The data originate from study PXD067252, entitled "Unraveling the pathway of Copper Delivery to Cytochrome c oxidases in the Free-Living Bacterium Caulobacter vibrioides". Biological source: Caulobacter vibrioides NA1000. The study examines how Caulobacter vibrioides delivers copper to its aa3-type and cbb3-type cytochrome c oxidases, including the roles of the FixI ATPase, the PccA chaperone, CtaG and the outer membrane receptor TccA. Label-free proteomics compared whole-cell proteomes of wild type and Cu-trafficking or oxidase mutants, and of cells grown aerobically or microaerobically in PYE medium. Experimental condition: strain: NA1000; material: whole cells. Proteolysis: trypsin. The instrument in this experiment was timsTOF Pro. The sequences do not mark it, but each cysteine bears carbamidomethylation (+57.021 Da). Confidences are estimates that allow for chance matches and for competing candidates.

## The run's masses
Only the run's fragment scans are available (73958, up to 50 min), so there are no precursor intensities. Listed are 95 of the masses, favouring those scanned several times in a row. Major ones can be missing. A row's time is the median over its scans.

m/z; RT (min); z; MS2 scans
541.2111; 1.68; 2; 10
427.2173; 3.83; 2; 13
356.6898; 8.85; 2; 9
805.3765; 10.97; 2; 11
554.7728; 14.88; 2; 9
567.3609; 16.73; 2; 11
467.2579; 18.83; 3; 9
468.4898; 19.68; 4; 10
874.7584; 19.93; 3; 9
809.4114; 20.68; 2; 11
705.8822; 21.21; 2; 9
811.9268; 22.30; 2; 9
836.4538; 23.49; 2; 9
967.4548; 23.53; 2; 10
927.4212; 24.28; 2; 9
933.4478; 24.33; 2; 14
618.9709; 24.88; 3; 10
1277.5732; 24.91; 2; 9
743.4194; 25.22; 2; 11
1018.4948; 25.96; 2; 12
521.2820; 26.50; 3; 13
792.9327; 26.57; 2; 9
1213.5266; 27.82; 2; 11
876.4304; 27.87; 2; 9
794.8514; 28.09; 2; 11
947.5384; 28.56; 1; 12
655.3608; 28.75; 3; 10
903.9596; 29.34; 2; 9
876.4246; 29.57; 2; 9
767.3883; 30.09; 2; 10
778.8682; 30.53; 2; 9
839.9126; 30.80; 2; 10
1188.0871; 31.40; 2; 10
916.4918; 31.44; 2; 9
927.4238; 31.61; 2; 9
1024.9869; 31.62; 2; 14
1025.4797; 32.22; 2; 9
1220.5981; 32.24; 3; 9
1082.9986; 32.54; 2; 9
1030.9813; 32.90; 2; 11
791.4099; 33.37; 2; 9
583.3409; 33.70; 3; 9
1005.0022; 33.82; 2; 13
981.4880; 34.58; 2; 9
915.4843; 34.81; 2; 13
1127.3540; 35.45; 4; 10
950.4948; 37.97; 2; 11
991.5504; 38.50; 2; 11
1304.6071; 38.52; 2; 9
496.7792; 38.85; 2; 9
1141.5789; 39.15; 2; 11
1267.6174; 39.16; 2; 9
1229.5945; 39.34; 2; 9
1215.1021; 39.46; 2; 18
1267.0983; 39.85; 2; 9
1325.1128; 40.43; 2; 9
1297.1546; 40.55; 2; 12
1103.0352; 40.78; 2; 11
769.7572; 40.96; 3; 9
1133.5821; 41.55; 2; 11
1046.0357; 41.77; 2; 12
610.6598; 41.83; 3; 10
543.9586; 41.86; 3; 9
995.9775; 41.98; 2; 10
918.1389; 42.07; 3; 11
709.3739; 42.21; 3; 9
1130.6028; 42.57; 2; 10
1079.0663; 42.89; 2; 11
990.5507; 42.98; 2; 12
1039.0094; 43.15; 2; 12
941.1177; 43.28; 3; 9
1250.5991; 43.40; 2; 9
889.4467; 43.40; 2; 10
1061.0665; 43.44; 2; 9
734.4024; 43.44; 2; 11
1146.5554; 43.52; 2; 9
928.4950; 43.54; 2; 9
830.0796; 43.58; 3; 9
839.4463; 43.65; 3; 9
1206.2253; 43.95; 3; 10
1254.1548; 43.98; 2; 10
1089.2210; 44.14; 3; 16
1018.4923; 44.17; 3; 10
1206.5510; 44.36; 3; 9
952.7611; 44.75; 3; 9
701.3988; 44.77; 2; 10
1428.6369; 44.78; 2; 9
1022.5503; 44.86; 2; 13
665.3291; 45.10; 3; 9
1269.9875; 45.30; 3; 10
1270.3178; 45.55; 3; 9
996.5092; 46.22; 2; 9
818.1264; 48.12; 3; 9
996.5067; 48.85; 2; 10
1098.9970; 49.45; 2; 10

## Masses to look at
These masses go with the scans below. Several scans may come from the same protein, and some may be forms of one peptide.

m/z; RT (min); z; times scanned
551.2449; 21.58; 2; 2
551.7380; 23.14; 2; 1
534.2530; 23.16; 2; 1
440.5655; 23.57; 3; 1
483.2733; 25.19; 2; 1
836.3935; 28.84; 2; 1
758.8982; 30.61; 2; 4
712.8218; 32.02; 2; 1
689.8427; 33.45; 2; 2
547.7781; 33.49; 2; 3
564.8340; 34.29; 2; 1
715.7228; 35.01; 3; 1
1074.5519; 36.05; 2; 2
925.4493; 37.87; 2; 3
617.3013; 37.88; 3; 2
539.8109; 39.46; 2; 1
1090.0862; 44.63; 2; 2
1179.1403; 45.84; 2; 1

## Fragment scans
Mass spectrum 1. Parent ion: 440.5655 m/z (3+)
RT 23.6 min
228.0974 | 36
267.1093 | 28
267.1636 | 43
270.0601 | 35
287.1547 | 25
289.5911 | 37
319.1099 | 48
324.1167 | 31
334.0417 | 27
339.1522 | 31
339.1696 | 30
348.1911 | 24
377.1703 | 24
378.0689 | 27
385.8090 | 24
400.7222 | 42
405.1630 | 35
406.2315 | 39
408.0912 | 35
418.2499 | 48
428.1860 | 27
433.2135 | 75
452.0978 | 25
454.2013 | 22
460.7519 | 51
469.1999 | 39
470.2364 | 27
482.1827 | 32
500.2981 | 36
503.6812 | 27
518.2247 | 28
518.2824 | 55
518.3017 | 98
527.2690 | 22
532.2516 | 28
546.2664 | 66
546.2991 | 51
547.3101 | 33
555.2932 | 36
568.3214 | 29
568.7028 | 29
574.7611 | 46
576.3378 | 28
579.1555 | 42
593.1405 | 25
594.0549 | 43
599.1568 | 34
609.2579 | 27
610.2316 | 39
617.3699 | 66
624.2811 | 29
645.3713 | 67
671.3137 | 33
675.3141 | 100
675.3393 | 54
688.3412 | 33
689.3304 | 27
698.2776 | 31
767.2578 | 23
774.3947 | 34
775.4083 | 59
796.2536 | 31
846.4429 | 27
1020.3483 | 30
Peak labels: 546.2664 -> y4 | 675.3141 -> y5 +E | 774.3947 -> y6 +V | 433.2135 -> b3 +FRE | 546.2991 -> b4 +L | 645.3713 -> b5 +V | 287.1547 -> b2-NH3 | 518.3017 -> a4 | 617.3699 -> a5
Peptide candidates:
  FRELVEAHYR, strong

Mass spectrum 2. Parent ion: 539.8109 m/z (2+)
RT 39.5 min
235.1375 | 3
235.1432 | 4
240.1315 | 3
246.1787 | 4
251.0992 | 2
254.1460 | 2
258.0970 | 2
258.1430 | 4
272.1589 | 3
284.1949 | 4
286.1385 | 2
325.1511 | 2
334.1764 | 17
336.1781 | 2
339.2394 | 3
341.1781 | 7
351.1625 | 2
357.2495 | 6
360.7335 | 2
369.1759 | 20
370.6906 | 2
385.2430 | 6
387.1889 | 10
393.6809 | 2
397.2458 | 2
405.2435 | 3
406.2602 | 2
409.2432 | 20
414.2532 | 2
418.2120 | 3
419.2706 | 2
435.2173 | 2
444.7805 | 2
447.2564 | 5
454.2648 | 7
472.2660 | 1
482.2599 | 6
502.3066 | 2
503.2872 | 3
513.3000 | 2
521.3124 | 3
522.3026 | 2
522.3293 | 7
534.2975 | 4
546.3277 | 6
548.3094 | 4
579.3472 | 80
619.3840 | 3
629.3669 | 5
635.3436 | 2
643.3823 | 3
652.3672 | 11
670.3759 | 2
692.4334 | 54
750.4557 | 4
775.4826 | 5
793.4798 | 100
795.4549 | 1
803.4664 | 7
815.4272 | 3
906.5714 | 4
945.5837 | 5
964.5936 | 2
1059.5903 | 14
Peak labels: 246.1787 -> y2 +VK | 409.2432 -> y3 +Y | 522.3293 -> y4 +L | 579.3472 -> y5 +G | 692.4334 -> y6 +I | 793.4798 -> y7 +T | 397.2458 -> y7²⁺ | 906.5714 -> y8 +L | 286.1385 -> b3 +DGL | 387.1889 -> b4 +T | 670.3759 -> b7 +IGL | 775.4826 -> y7-H2O | 444.7805 -> y8-H2O²⁺ | 945.5837 -> y9-H2O | 369.1759 -> b4-H2O | 482.2599 -> b5-H2O | 652.3672 -> b7-H2O | 815.4272 -> b8-H2O | 258.1430 -> a3 | 272.1589 -> internal-GLT | 284.1949 -> internal-IGL | 334.1764 -> internal-GLY | 385.2430 -> internal-GLTI | 447.2564 -> internal-IGLY
Peptide candidates:
  DGLTIGLYVK, very strong

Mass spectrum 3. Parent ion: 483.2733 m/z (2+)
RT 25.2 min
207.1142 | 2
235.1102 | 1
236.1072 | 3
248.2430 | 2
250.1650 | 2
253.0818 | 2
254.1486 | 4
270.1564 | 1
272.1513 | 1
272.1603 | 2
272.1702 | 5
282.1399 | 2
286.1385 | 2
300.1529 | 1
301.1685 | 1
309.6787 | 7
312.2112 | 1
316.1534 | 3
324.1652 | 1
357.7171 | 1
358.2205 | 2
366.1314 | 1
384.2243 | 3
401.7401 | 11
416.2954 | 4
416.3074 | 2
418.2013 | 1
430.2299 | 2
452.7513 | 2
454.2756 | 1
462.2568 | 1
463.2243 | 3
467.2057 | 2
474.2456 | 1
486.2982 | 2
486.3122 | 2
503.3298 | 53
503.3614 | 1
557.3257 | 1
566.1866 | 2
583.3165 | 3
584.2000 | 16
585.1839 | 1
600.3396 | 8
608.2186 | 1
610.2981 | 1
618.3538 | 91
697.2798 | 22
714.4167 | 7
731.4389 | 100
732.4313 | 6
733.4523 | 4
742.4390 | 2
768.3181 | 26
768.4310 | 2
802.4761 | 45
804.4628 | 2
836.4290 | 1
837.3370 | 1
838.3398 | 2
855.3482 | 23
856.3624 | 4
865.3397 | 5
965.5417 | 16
Peak labels: 503.3298 -> y4 | 618.3538 -> y5 +D | 309.6787 -> y5²⁺ | 731.4389 -> y6 +L | 235.1102 -> b2 +AY | 463.2243 -> b4 +LD | 486.2982 -> y4-NH3 | 600.3396 -> y5-H2O | 301.1685 -> y5-NH3²⁺ | 714.4167 -> y6-NH3 | 357.7171 -> y6-NH3²⁺ | 207.1142 -> a2 | 965.5417 -> precursor
Peptide candidates:
  AYLDKLSR, moderate
  YALDKLSR, very weak
The peaks leave doubt about the order of one residue pair.

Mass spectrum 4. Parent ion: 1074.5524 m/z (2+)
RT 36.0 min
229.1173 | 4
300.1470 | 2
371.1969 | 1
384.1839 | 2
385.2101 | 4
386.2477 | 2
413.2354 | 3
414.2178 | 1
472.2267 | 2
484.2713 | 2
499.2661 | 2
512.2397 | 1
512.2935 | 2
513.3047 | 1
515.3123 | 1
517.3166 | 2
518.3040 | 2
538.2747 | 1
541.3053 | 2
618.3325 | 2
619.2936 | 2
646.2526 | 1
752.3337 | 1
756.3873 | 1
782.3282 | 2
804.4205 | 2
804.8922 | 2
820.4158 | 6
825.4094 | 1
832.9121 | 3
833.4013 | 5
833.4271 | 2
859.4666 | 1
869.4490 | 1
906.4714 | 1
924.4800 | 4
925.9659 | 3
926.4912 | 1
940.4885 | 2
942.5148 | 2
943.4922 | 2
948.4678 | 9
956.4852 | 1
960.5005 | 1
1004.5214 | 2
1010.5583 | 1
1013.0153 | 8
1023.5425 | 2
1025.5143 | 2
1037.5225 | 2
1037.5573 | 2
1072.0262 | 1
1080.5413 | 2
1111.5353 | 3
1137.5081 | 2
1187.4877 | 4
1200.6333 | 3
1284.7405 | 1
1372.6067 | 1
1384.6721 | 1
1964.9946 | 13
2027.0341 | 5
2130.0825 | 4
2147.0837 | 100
Peak labels: 517.3166 -> y5 | 820.4158 -> y8 +SSQ(+0.98) | 948.4678 -> y10 +GA | 1111.5353 -> y11 +Y | 804.4205 -> y16²⁺ | 832.9121 -> y17²⁺ +G | 960.5005 -> y20²⁺ +ALA | 229.1173 -> b2 +VE | 413.2354 -> b4 +AL | 484.2713 -> b5 +A | 541.3053 -> b6 +G | 924.4800 -> b10 | 1037.5573 -> b11 +L | 1200.6333 -> b12 +Y | 906.4714 -> b10-H2O | 513.3047 -> a6
Peptide candidates:
  VEALAGPQGTLYGASSQ(+0.98)AGTLR, moderate
  VEALAGPQGTLYGASSQAGTLR(+0.98), very weak
The peaks do not settle the modification site.

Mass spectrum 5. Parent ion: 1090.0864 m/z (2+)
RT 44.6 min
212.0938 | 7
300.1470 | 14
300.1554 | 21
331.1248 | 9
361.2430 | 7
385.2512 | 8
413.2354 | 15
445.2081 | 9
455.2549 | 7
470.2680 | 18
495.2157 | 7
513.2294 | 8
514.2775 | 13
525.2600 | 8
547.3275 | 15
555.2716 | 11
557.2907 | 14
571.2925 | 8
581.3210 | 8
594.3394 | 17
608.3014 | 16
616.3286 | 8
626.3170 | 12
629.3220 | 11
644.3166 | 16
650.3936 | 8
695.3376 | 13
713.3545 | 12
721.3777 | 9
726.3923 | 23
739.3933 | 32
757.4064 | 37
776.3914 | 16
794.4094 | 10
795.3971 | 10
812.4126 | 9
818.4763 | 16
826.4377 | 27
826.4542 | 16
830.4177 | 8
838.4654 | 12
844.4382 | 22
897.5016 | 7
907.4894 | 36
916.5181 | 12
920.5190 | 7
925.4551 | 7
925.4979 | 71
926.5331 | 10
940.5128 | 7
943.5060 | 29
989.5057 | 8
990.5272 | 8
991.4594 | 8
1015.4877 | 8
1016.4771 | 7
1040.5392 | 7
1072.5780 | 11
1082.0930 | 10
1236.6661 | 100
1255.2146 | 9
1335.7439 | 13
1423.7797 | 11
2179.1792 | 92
Peak labels: 361.2430 -> y3 +LTK | 547.3275 -> y4 +W | 818.4763 -> y7 +GTI | 1236.6661 -> y11 | 1335.7439 -> y12 +V | 940.5128 -> y18²⁺ | 300.1554 -> b3 +IAD | 413.2354 -> b4 +I | 470.2680 -> b5 +G | 557.2907 -> b6 +S | 644.3166 -> b7 +S | 757.4064 -> b8 +I | 844.4382 -> b9 +S | 943.5060 -> b10 +V | 989.5057 -> y19-NH3²⁺ | 626.3170 -> b7-H2O | 739.3933 -> b8-H2O | 826.4377 -> b9-H2O | 925.4979 -> b10-H2O | 616.3286 -> a7
Peptide candidates:
  IADIGSSISVPGYTGTIWLTK, very strong

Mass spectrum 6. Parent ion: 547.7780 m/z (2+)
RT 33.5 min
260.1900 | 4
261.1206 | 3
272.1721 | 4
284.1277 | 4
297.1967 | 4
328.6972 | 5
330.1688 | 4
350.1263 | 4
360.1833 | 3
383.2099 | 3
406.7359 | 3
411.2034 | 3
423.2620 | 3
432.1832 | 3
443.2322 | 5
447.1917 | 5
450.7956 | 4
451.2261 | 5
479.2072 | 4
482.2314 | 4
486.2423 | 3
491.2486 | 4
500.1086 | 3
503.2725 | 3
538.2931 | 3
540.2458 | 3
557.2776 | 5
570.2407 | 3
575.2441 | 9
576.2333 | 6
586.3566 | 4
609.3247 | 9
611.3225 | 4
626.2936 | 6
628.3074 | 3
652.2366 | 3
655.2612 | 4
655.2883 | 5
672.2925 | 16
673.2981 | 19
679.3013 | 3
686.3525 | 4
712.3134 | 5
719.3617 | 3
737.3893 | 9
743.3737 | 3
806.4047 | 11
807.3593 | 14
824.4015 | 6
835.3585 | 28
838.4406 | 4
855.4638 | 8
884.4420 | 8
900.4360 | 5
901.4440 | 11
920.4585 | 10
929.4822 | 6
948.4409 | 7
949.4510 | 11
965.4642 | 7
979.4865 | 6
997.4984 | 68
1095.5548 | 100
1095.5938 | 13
Peak labels: 423.2620 -> y3 +YLK | 538.2931 -> y4 +D | 609.3247 -> y5 +A | 737.3893 -> y6 +Q | 900.4360 -> y7 +Y | 997.4984 -> y8 +P | 486.2423 -> b4 | 557.2776 -> b5 +A | 672.2925 -> b6 +D | 835.3585 -> b7 +Y | 948.4409 -> b8 +L | 719.3617 -> y6-H2O | 360.1833 -> y6-H2O²⁺ | 979.4865 -> y8-H2O | 540.2458 -> b5-NH3 | 655.2612 -> b6-NH3 | 575.2441 -> internal-PYQAD
Peptide candidates:
  PPYQADYLK, very strong

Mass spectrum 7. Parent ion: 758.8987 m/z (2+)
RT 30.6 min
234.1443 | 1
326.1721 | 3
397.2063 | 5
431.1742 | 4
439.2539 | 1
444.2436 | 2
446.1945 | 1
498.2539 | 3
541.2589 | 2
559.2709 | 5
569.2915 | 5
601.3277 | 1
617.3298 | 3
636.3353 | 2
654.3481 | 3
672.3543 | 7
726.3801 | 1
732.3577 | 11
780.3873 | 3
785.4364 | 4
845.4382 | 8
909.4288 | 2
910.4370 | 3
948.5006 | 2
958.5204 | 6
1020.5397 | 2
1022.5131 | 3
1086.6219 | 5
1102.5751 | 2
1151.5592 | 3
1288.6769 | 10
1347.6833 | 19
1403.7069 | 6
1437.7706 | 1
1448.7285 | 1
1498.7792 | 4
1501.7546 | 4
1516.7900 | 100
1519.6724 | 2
Peak labels: 234.1443 -> y2 +SK | 397.2063 -> y3 +Y | 498.2539 -> y4 +T | 569.2915 -> y5 +A | 732.3577 -> y6 +Y | 845.4382 -> y7 +I | 958.5204 -> y8 +L | 1086.6219 -> y9 +K | 601.3277 -> y10²⁺ +D | 1288.6769 -> y11 +S | 1403.7069 -> y12 +D | 431.1742 -> b4 | 559.2709 -> b5 +K | 672.3543 -> b6 +L | 785.4364 -> b7 +I | 948.5006 -> b8 +Y | 541.2589 -> b5-H2O | 654.3481 -> b6-H2O | 1102.5751 -> b10-H2O | 1516.7900 -> precursor | 444.2436 -> internal-SDKL
Peptide candidates:
  LDSDKLIYATYSK, very strong

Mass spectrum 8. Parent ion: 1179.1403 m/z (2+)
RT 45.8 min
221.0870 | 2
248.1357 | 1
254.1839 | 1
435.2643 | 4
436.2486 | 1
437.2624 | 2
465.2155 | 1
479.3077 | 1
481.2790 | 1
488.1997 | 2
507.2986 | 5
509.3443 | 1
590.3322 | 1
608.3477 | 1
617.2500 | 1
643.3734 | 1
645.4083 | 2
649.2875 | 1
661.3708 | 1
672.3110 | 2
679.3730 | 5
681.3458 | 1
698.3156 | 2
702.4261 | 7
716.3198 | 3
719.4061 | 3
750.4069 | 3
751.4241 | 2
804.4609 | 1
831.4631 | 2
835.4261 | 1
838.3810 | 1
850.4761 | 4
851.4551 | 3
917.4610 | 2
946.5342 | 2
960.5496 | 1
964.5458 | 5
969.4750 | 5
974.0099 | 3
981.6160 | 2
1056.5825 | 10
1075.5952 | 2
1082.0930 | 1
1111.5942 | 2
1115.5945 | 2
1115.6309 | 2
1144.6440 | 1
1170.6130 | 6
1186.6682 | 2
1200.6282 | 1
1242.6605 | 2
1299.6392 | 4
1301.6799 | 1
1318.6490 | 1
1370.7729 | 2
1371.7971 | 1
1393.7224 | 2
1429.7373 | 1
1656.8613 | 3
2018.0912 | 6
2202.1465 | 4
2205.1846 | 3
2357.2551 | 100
Peak labels: 435.2643 -> y3 +FIR | 645.4083 -> y5 +PI | 702.4261 -> y6 +G | 831.4631 -> y7 +E | 1115.6309 -> y10 +GQV | 1393.7224 -> y12 +FM | 436.2486 -> b5 | 507.2986 -> b6 +A | 608.3477 -> b7 +T | 679.3730 -> b8 +A | 750.4069 -> b9 +A | 851.4551 -> b10 +T | 964.5458 -> b11 +I | 1111.5942 -> b12 +F | 1242.6605 -> b13 +M | 917.4610 -> y17-NH3²⁺ | 2018.0912 -> y19-NH3 | 590.3322 -> b7-H2O | 661.3708 -> b8-H2O | 946.5342 -> b11-H2O | 1170.6130 -> precursor-NH3²⁺ | 2357.2551 -> precursor
Peptide candidates:
  GPPALATAATIFMGQVEGPIFIR, very strong

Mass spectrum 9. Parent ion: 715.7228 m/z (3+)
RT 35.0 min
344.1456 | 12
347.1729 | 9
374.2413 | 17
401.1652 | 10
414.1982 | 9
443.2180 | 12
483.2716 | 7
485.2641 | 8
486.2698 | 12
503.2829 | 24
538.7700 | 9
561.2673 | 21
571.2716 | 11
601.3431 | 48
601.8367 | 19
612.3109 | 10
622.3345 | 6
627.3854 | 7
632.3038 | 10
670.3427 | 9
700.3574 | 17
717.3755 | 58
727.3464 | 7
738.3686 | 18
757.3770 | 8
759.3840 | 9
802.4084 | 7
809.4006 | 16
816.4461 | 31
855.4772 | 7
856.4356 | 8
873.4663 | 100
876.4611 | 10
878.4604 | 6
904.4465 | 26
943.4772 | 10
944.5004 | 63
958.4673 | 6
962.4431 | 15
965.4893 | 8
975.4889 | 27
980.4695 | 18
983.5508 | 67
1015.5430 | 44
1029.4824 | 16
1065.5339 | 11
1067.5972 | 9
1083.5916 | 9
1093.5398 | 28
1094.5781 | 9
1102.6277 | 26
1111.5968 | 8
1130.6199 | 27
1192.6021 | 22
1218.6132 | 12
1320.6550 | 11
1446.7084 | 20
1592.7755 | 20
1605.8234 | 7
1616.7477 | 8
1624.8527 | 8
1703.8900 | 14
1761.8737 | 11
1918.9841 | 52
Peak labels: 374.2413 -> y3 +LNK | 503.2829 -> y4 +E | 717.3755 -> y6 +DV | 816.4461 -> y7 +V | 873.4663 -> y8 +G | 944.5004 -> y9 +A | 1015.5430 -> y10 +A | 1703.8900 -> y17 | 1918.9841 -> y19 +TN | 983.5508 -> b10 | 1130.6199 -> b11 +F | 485.2641 -> y4-H2O | 700.3574 -> y6-NH3 | 856.4356 -> y8-NH3 | 483.2716 -> b10-H2O²⁺ | 1624.8527 -> b17-H2O | 1102.6277 -> a11 | 344.1456 -> internal-DVE | 347.1729 -> internal-AGFA | 414.1982 -> internal-PSTAG | 561.2673 -> internal-PSTAGF
Peptide candidates:
  IITNKPSTAGFAAGVDVELNK, very strong
Probably mixed in: EYVGHGHTVIVQSGAGLGAGYADDVYVK [z=4] - 738.3686 -> y6 | 809.4006 -> y7 | 1029.4824 -> y9 | 1093.5398 -> b10 | 1192.6021 -> b11 | 1592.7755 -> b16

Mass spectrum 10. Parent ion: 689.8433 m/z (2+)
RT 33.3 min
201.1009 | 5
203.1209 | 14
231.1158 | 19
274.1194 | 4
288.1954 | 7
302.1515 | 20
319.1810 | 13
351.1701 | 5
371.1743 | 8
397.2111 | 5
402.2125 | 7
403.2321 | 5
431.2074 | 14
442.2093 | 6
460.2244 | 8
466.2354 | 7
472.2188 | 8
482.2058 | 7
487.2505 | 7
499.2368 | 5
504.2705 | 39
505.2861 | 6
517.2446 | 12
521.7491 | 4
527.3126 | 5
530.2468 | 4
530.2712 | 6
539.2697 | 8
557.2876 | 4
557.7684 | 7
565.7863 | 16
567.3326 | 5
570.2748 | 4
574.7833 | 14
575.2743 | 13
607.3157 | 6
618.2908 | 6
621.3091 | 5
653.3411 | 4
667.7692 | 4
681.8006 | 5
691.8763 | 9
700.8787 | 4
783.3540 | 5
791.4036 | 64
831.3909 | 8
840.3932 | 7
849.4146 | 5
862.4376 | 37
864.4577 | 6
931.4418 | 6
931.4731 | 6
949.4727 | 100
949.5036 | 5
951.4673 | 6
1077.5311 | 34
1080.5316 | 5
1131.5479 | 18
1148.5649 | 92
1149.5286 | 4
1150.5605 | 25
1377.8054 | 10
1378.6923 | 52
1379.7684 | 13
Peak labels: 403.2321 -> y3 +DLR | 504.2705 -> y4 +T | 791.4036 -> y6 +TW | 862.4376 -> y7 +A | 949.4727 -> y8 +S | 1077.5311 -> y9 +Q | 539.2697 -> y9²⁺ | 1148.5649 -> y10 +A | 574.7833 -> y10²⁺ | 231.1158 -> b2 +MV | 302.1515 -> b3 +A | 517.2446 -> b5 +QS | 487.2505 -> y4-NH3 | 931.4731 -> y8-H2O | 466.2354 -> y8-H2O²⁺ | 530.2712 -> y9-H2O²⁺ | 1131.5479 -> y10-NH3 | 565.7863 -> y10-H2O²⁺ | 499.2368 -> b5-H2O | 570.2748 -> b6-H2O | 203.1209 -> a2
Peptide candidates:
  MVAQSATWTDLR, very strong

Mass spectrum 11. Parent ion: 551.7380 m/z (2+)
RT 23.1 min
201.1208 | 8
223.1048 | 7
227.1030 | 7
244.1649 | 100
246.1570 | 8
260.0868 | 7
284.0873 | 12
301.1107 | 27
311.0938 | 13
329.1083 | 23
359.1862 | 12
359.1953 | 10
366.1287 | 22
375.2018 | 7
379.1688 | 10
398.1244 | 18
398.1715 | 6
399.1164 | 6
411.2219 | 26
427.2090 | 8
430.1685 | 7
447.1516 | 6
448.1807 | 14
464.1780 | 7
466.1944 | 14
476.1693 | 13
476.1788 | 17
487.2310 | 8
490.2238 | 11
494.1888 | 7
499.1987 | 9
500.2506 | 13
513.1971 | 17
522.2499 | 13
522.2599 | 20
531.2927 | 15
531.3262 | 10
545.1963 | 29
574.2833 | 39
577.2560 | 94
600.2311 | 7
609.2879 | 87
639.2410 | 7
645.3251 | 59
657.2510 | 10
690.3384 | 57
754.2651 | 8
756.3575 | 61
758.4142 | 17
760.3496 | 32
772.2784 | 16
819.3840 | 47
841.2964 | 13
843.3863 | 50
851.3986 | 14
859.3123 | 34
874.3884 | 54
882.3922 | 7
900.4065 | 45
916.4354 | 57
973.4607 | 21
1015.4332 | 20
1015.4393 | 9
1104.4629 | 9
Peak labels: 244.1649 -> y2 +PK | 359.1953 -> y3 +D | 522.2599 -> y4 +Y | 609.2879 -> y5 +S | 756.3575 -> y6 +F | 843.3863 -> y7 +S | 900.4065 -> y8 +G | 1015.4393 -> y9 +N(+0.98) | 260.0868 -> b3 +SN(+0.98)G | 494.1888 -> b5 +SF | 859.3123 -> b8 +SYD | 882.3922 -> y8-H2O | 329.1083 -> b4-H2O | 476.1788 -> b5-H2O | 841.2964 -> b8-H2O | 466.1944 -> a5 | 366.1287 -> internal-SYD | 398.1715 -> internal-FSY | 513.1971 -> internal-FSYD
Peptide candidates:
  SN(+0.98)GSFSYDPK, very strong

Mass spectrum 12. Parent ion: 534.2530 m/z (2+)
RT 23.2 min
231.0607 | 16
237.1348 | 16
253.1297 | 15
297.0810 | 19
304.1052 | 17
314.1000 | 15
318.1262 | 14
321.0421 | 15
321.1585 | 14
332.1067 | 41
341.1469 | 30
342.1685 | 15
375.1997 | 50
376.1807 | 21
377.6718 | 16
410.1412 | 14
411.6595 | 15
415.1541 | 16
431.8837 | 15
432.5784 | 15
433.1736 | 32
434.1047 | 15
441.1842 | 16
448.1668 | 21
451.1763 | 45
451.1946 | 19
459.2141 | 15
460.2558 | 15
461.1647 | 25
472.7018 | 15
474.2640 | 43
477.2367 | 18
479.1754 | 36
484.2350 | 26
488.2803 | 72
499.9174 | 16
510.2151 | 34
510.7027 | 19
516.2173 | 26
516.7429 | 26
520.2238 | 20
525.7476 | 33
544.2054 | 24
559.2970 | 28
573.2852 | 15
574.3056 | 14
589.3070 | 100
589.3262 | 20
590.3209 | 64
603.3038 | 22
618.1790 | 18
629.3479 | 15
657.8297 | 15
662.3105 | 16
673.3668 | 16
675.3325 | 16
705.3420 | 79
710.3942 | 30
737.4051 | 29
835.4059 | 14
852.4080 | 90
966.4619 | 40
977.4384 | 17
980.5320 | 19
Peak labels: 375.1997 -> y3 +NNK | 488.2803 -> y4 +I | 589.3262 -> y5 +T | 966.4619 -> y8 +N(+0.98)DF | 332.1067 -> b3 +TN(+0.98)D | 479.1754 -> b4 +F | 314.1000 -> b3-H2O | 461.1647 -> b4-H2O
Peptide candidates:
  TN(+0.98)DFTINNK, weak

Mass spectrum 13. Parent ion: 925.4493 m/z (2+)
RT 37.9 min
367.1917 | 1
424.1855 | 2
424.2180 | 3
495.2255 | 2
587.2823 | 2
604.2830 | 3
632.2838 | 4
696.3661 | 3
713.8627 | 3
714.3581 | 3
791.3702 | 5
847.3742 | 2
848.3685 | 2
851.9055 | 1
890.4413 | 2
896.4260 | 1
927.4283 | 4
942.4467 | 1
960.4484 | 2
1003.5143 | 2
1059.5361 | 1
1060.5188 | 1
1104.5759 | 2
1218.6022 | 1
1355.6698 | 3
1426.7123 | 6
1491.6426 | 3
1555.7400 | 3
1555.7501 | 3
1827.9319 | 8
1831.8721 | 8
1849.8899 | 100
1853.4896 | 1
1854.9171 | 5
Peak labels: 367.1917 -> y3 +YGK | 424.2180 -> y4 +G | 587.2823 -> y5 +Y | 791.3702 -> y7 +GF | 890.4413 -> y8 +V | 1003.5143 -> y9 +L | 1104.5759 -> y10 +T | 1218.6022 -> y11 +N | 1355.6698 -> y12 +H | 1426.7123 -> y13 +A | 713.8627 -> y13²⁺ | 1555.7501 -> y14 +E | 851.9055 -> y15²⁺ +F | 424.1855 -> b3 +FFE | 495.2255 -> b4 +A | 632.2838 -> b5 +H | 847.3742 -> b7 +NT | 960.4484 -> b8 +L | 1059.5361 -> b9 +V | 942.4467 -> b8-H2O | 604.2830 -> a5 | 1849.8899 -> precursor | 714.3581 -> y13²⁺ isotope
Peptide candidates:
  FFEAHNTLVGFYGYGK, very strong

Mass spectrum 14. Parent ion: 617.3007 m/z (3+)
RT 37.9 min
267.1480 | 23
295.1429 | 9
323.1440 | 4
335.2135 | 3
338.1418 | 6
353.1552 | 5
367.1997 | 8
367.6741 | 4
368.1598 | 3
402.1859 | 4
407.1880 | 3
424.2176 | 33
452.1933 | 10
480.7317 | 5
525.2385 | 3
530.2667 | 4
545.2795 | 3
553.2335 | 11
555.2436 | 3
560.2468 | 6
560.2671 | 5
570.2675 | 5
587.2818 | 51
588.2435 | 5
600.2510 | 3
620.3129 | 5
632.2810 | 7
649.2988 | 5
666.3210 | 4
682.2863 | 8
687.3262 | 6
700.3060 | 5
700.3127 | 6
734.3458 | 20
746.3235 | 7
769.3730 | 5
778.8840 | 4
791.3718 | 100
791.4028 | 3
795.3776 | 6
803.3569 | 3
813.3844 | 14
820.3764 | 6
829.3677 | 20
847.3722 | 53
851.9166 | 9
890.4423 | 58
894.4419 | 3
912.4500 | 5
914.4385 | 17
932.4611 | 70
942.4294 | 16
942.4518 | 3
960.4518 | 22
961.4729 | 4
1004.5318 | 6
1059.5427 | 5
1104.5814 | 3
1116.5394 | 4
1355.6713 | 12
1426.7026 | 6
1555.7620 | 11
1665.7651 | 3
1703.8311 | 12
The same neutral mass as scan 13, in a different charge state and at about the same time. Recurring here: scan 13's y4, y5, y7, y8, y10, y12, y14 and y15²⁺.
Peak labels: 367.1997 -> y3 +YGK | 424.2176 -> y4 +G | 587.2818 -> y5 +Y | 734.3458 -> y6 +F | 367.6741 -> y6²⁺ | 791.3718 -> y7 +G | 890.4423 -> y8 +V | 1104.5814 -> y10 +TL | 1355.6713 -> y12 +HN | 1555.7620 -> y14 +EA | 851.9166 -> y15²⁺ +F | 295.1429 -> b2 +FF | 632.2810 -> b5 +EAH | 746.3235 -> b6 +N | 847.3722 -> b7 +T | 960.4518 -> b8 +L | 480.7317 -> b8²⁺ | 1059.5427 -> b9 +V | 530.2667 -> b9²⁺ | 1116.5394 -> b10 +G | 1426.7026 -> b12 +FY | 407.1880 -> y4-NH3 | 769.3730 -> y14-H2O²⁺ | 829.3677 -> b7-H2O | 942.4518 -> b8-H2O | 267.1480 -> a2 | 932.4611 -> a8 | 323.1440 -> internal-AHN | 353.1552 -> internal-HNT | 368.1598 -> internal-GFY
Peptide candidates:
  FFEAHNTLVGFYGYGK, very strong

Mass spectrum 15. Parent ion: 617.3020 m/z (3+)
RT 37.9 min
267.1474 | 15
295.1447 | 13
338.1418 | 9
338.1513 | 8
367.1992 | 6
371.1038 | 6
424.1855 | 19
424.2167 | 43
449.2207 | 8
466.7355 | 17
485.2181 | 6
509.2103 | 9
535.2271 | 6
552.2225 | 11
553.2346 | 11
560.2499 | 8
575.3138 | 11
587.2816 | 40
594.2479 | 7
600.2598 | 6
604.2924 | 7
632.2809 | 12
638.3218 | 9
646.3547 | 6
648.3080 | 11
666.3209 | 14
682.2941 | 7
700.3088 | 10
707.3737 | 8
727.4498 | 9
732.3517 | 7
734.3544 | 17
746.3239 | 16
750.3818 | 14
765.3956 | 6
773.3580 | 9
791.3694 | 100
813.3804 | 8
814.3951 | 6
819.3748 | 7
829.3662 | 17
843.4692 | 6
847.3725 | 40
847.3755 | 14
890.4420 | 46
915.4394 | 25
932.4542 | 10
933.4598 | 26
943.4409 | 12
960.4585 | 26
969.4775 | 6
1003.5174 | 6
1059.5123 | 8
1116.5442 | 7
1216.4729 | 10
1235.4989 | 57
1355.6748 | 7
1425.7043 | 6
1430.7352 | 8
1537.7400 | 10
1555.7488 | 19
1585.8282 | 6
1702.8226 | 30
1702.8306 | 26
Same neutral mass as scan 13, in a different charge state and at about the same time. Recurring here: that scan's y3, y4, y5, y7, y8, y9, y12 and y14.
Peak labels: 367.1992 -> y3 +YGK | 424.2167 -> y4 +G | 587.2816 -> y5 +Y | 734.3544 -> y6 +F | 791.3694 -> y7 +G | 890.4420 -> y8 +V | 1003.5174 -> y9 +L | 1355.6748 -> y12 +HNT | 1555.7488 -> y14 +EA | 1702.8226 -> y15 +F | 295.1447 -> b2 +FF | 424.1855 -> b3 +E | 632.2809 -> b5 +AH | 746.3239 -> b6 +N | 847.3725 -> b7 +T | 960.4585 -> b8 +L | 1059.5123 -> b9 +V | 1116.5442 -> b10 +G | 1537.7400 -> y14-H2O | 829.3662 -> b7-H2O | 943.4409 -> b8-NH3 | 267.1474 -> a2 | 819.3748 -> a7 | 932.4542 -> a8
Peptide candidates:
  FFEAHNTLVGFYGYGK, very strong

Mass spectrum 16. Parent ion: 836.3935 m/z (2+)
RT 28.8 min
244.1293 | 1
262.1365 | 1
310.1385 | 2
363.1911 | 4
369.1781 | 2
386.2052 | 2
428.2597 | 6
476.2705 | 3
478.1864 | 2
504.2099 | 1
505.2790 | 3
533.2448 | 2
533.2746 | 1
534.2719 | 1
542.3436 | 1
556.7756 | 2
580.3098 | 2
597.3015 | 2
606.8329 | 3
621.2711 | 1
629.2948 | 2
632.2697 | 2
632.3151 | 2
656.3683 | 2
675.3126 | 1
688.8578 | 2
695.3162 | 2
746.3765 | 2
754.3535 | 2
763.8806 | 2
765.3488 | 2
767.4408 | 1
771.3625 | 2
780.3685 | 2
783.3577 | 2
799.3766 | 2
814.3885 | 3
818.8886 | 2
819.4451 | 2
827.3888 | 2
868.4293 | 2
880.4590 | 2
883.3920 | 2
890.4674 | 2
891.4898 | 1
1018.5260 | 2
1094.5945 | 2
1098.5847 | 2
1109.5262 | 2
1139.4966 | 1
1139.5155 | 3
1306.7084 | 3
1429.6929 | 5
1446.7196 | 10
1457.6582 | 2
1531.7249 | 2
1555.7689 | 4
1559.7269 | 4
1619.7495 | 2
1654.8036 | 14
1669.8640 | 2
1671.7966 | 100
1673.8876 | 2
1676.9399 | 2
Peak labels: 262.1365 -> y2 +DK | 363.1911 -> y3 +T | 476.2705 -> y4 +I | 754.3535 -> y6 +YD | 883.3920 -> y7 +E | 1139.5155 -> y10 +GQA | 244.1293 -> b2 +DK | 386.2052 -> b4 +AA | 533.2746 -> b5 +F | 533.2448 -> y9-NH3²⁺ | 369.1781 -> b4-NH3 | 505.2790 -> a5 | 827.3888 -> precursor-H2O²⁺
Peptide candidates:
  DKAAFGQAEYDITDK, strong

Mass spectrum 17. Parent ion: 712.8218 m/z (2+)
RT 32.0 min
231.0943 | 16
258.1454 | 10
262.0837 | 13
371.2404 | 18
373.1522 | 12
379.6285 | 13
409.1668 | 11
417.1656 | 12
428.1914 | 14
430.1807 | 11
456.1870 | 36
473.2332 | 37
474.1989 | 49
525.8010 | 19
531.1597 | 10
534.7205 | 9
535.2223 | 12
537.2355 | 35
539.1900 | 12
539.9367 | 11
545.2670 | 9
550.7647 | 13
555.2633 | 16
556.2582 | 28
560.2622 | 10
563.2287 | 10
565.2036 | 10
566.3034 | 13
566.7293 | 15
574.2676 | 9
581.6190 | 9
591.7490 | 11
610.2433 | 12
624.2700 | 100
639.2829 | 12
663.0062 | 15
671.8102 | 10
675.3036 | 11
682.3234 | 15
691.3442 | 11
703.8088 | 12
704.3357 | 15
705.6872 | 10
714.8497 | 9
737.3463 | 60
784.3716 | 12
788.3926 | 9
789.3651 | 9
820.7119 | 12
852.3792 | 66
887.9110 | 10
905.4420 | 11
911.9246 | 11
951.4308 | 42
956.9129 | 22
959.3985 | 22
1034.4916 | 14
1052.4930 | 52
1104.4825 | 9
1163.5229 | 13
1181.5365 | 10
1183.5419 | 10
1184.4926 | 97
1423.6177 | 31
Peak labels: 537.2355 -> y5 | 624.2700 -> y6 +S | 737.3463 -> y7 +L | 852.3792 -> y8 +D | 1052.4930 -> y10 +TV | 1181.5365 -> y11 +E | 373.1522 -> b3 +GWE | 474.1989 -> b4 +T | 258.1454 -> y2-H2O | 473.2332 -> y5-CH4SO | 1034.4916 -> y10-H2O | 1163.5229 -> y11-H2O | 675.3036 -> y12-H2O²⁺ | 456.1870 -> b4-H2O | 555.2633 -> b5-H2O | 703.8088 -> precursor-H2O²⁺ | 262.0837 -> internal-GGM(+15.99)
Peptide candidates:
  GWETVDLSGGM(+15.99)EK, very strong

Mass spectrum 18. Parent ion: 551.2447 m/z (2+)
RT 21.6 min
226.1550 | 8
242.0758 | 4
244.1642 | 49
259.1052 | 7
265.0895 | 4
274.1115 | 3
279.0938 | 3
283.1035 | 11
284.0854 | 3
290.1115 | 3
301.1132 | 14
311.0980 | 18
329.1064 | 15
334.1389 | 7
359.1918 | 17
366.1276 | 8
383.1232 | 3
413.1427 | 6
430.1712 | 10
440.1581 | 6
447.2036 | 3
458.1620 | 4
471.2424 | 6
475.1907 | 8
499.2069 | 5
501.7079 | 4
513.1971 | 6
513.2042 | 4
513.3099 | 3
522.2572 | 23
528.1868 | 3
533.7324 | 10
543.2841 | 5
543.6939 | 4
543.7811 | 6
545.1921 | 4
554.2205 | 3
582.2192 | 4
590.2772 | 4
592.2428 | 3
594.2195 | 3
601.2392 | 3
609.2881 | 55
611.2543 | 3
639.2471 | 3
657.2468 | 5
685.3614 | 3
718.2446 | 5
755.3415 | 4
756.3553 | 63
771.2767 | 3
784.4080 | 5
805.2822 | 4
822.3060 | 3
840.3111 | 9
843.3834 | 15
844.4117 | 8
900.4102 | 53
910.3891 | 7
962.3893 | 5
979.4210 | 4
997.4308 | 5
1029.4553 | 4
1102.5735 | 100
Relative to scan 11, the neutral mass is about 0.99 Da lighter. Shared peaks include that scan's y2, y3, y4, y5, y6, y7 and y8. Shifted by that mass: that scan's b3 to 259.1052.
Peak labels: 244.1642 -> y2 +PK | 359.1918 -> y3 +D | 522.2572 -> y4 +Y | 609.2881 -> y5 +S | 756.3553 -> y6 +F | 843.3834 -> y7 +S | 900.4102 -> y8 +G | 259.1052 -> b3 +SNG | 226.1550 -> y2-H2O | 997.4308 -> y9-NH3 | 242.0758 -> b3-NH3 | 329.1064 -> b4-NH3 | 475.1907 -> b5-H2O | 840.3111 -> b8-H2O | 366.1276 -> internal-SYD | 513.1971 -> internal-FSYD
Peptide candidates:
  SNGSFSYDPK, very strong

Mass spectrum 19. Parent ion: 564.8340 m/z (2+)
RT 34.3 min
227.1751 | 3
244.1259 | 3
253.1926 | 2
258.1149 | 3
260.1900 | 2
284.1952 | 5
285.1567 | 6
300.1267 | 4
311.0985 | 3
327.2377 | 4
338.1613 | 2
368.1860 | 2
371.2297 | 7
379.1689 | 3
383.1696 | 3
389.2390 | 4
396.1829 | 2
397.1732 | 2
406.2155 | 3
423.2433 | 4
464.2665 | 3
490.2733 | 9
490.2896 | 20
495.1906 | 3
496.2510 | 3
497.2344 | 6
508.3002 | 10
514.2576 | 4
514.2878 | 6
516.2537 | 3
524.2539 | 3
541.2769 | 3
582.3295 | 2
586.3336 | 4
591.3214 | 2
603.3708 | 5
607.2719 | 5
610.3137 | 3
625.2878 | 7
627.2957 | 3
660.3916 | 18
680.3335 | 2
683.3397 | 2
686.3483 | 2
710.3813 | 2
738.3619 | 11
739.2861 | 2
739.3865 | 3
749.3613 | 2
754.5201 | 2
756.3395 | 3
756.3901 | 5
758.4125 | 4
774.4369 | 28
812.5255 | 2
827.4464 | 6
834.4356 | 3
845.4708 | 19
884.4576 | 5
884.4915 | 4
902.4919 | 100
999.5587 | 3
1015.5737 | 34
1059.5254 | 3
Peak labels: 389.2390 -> y3 +EIK | 490.2896 -> y4 +T | 603.3708 -> y5 +L | 660.3916 -> y6 +G | 774.4369 -> y7 +N | 845.4708 -> y8 +A | 423.2433 -> y8²⁺ | 902.4919 -> y9 +G | 1015.5737 -> y10 +L | 227.1751 -> b2 +IL | 284.1952 -> b3 +G | 371.2297 -> y3-H2O | 884.4915 -> y9-H2O | 285.1567 -> internal-NGL
Peptide candidates:
  ILGANGLTEIK, very strong

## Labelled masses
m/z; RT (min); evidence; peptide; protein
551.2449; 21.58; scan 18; SNGSFSYDPK; TonB-dependent receptor (A0A0H3CB54)
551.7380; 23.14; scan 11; SN(+0.98)GSFSYDPK; TonB-dependent receptor (A0A0H3CB54)
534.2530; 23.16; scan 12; TN(+0.98)DFTINNK (uncertain); TonB-dependent receptor (A0A0H3CB54), if the peptide is right
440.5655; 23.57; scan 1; FRELVEAHYR; AraC-family transcriptional regulator (A0A0H3CAM3)
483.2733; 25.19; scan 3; AYLDKLSR (uncertain); Nucleoside permease nupC (A0A0H3C8D8), if the peptide is right
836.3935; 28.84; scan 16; DKAAFGQAEYDITDK; TonB-dependent receptor (A0A0H3CB54)
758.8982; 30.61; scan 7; LDSDKLIYATYSK; TonB-dependent receptor (A0A0H3CB54)
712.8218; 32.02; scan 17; GWETVDLSGGM(+15.99)EK; TonB-dependent receptor (A0A0H3CB54)
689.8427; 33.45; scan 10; MVAQSATWTDLR; TonB-dependent receptor (A0A0H3CB54)
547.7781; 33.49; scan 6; PPYQADYLK; TonB-dependent receptor (A0A0H3CB54)
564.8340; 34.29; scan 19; ILGANGLTEIK; TonB-dependent receptor (A0A0H3CB54)
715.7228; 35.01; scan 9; IITNKPSTAGFAAGVDVELNK; TonB-dependent receptor (A0A0H3CB54)
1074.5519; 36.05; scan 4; VEALAGPQGTLYGASSQ(+0.98)AGTLR (site uncertain); TonB-dependent receptor (A0A0H3CB54)
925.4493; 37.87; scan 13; FFEAHNTLVGFYGYGK; TonB-dependent receptor (A0A0H3CB54)
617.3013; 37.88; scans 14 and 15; FFEAHNTLVGFYGYGK; TonB-dependent receptor (A0A0H3CB54)
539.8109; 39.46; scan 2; DGLTIGLYVK; TonB-dependent receptor (A0A0H3CB54)
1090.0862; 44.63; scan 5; IADIGSSISVPGYTGTIWLTK; TonB-dependent receptor (A0A0H3CB54)
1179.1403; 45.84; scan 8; GPPALATAATIFMGQVEGPIFIR; Nucleoside permease nupC (A0A0H3C8D8)

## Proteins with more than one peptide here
- Scans 2, 4, 5, 6, 7, 9, 10, 11, 13, 14, 15, 16, 17, 18 and 19: 12 peptides of TonB-dependent receptor (CCNA_03227, A0A0H3CB54). These scans cover residues 145-187, 289-298, 423-443, 450-464, 473-488, 531-543, 557-565, 598-608, 709-720 and 732-754 of its 796 residues. Scan 12 may belong here too.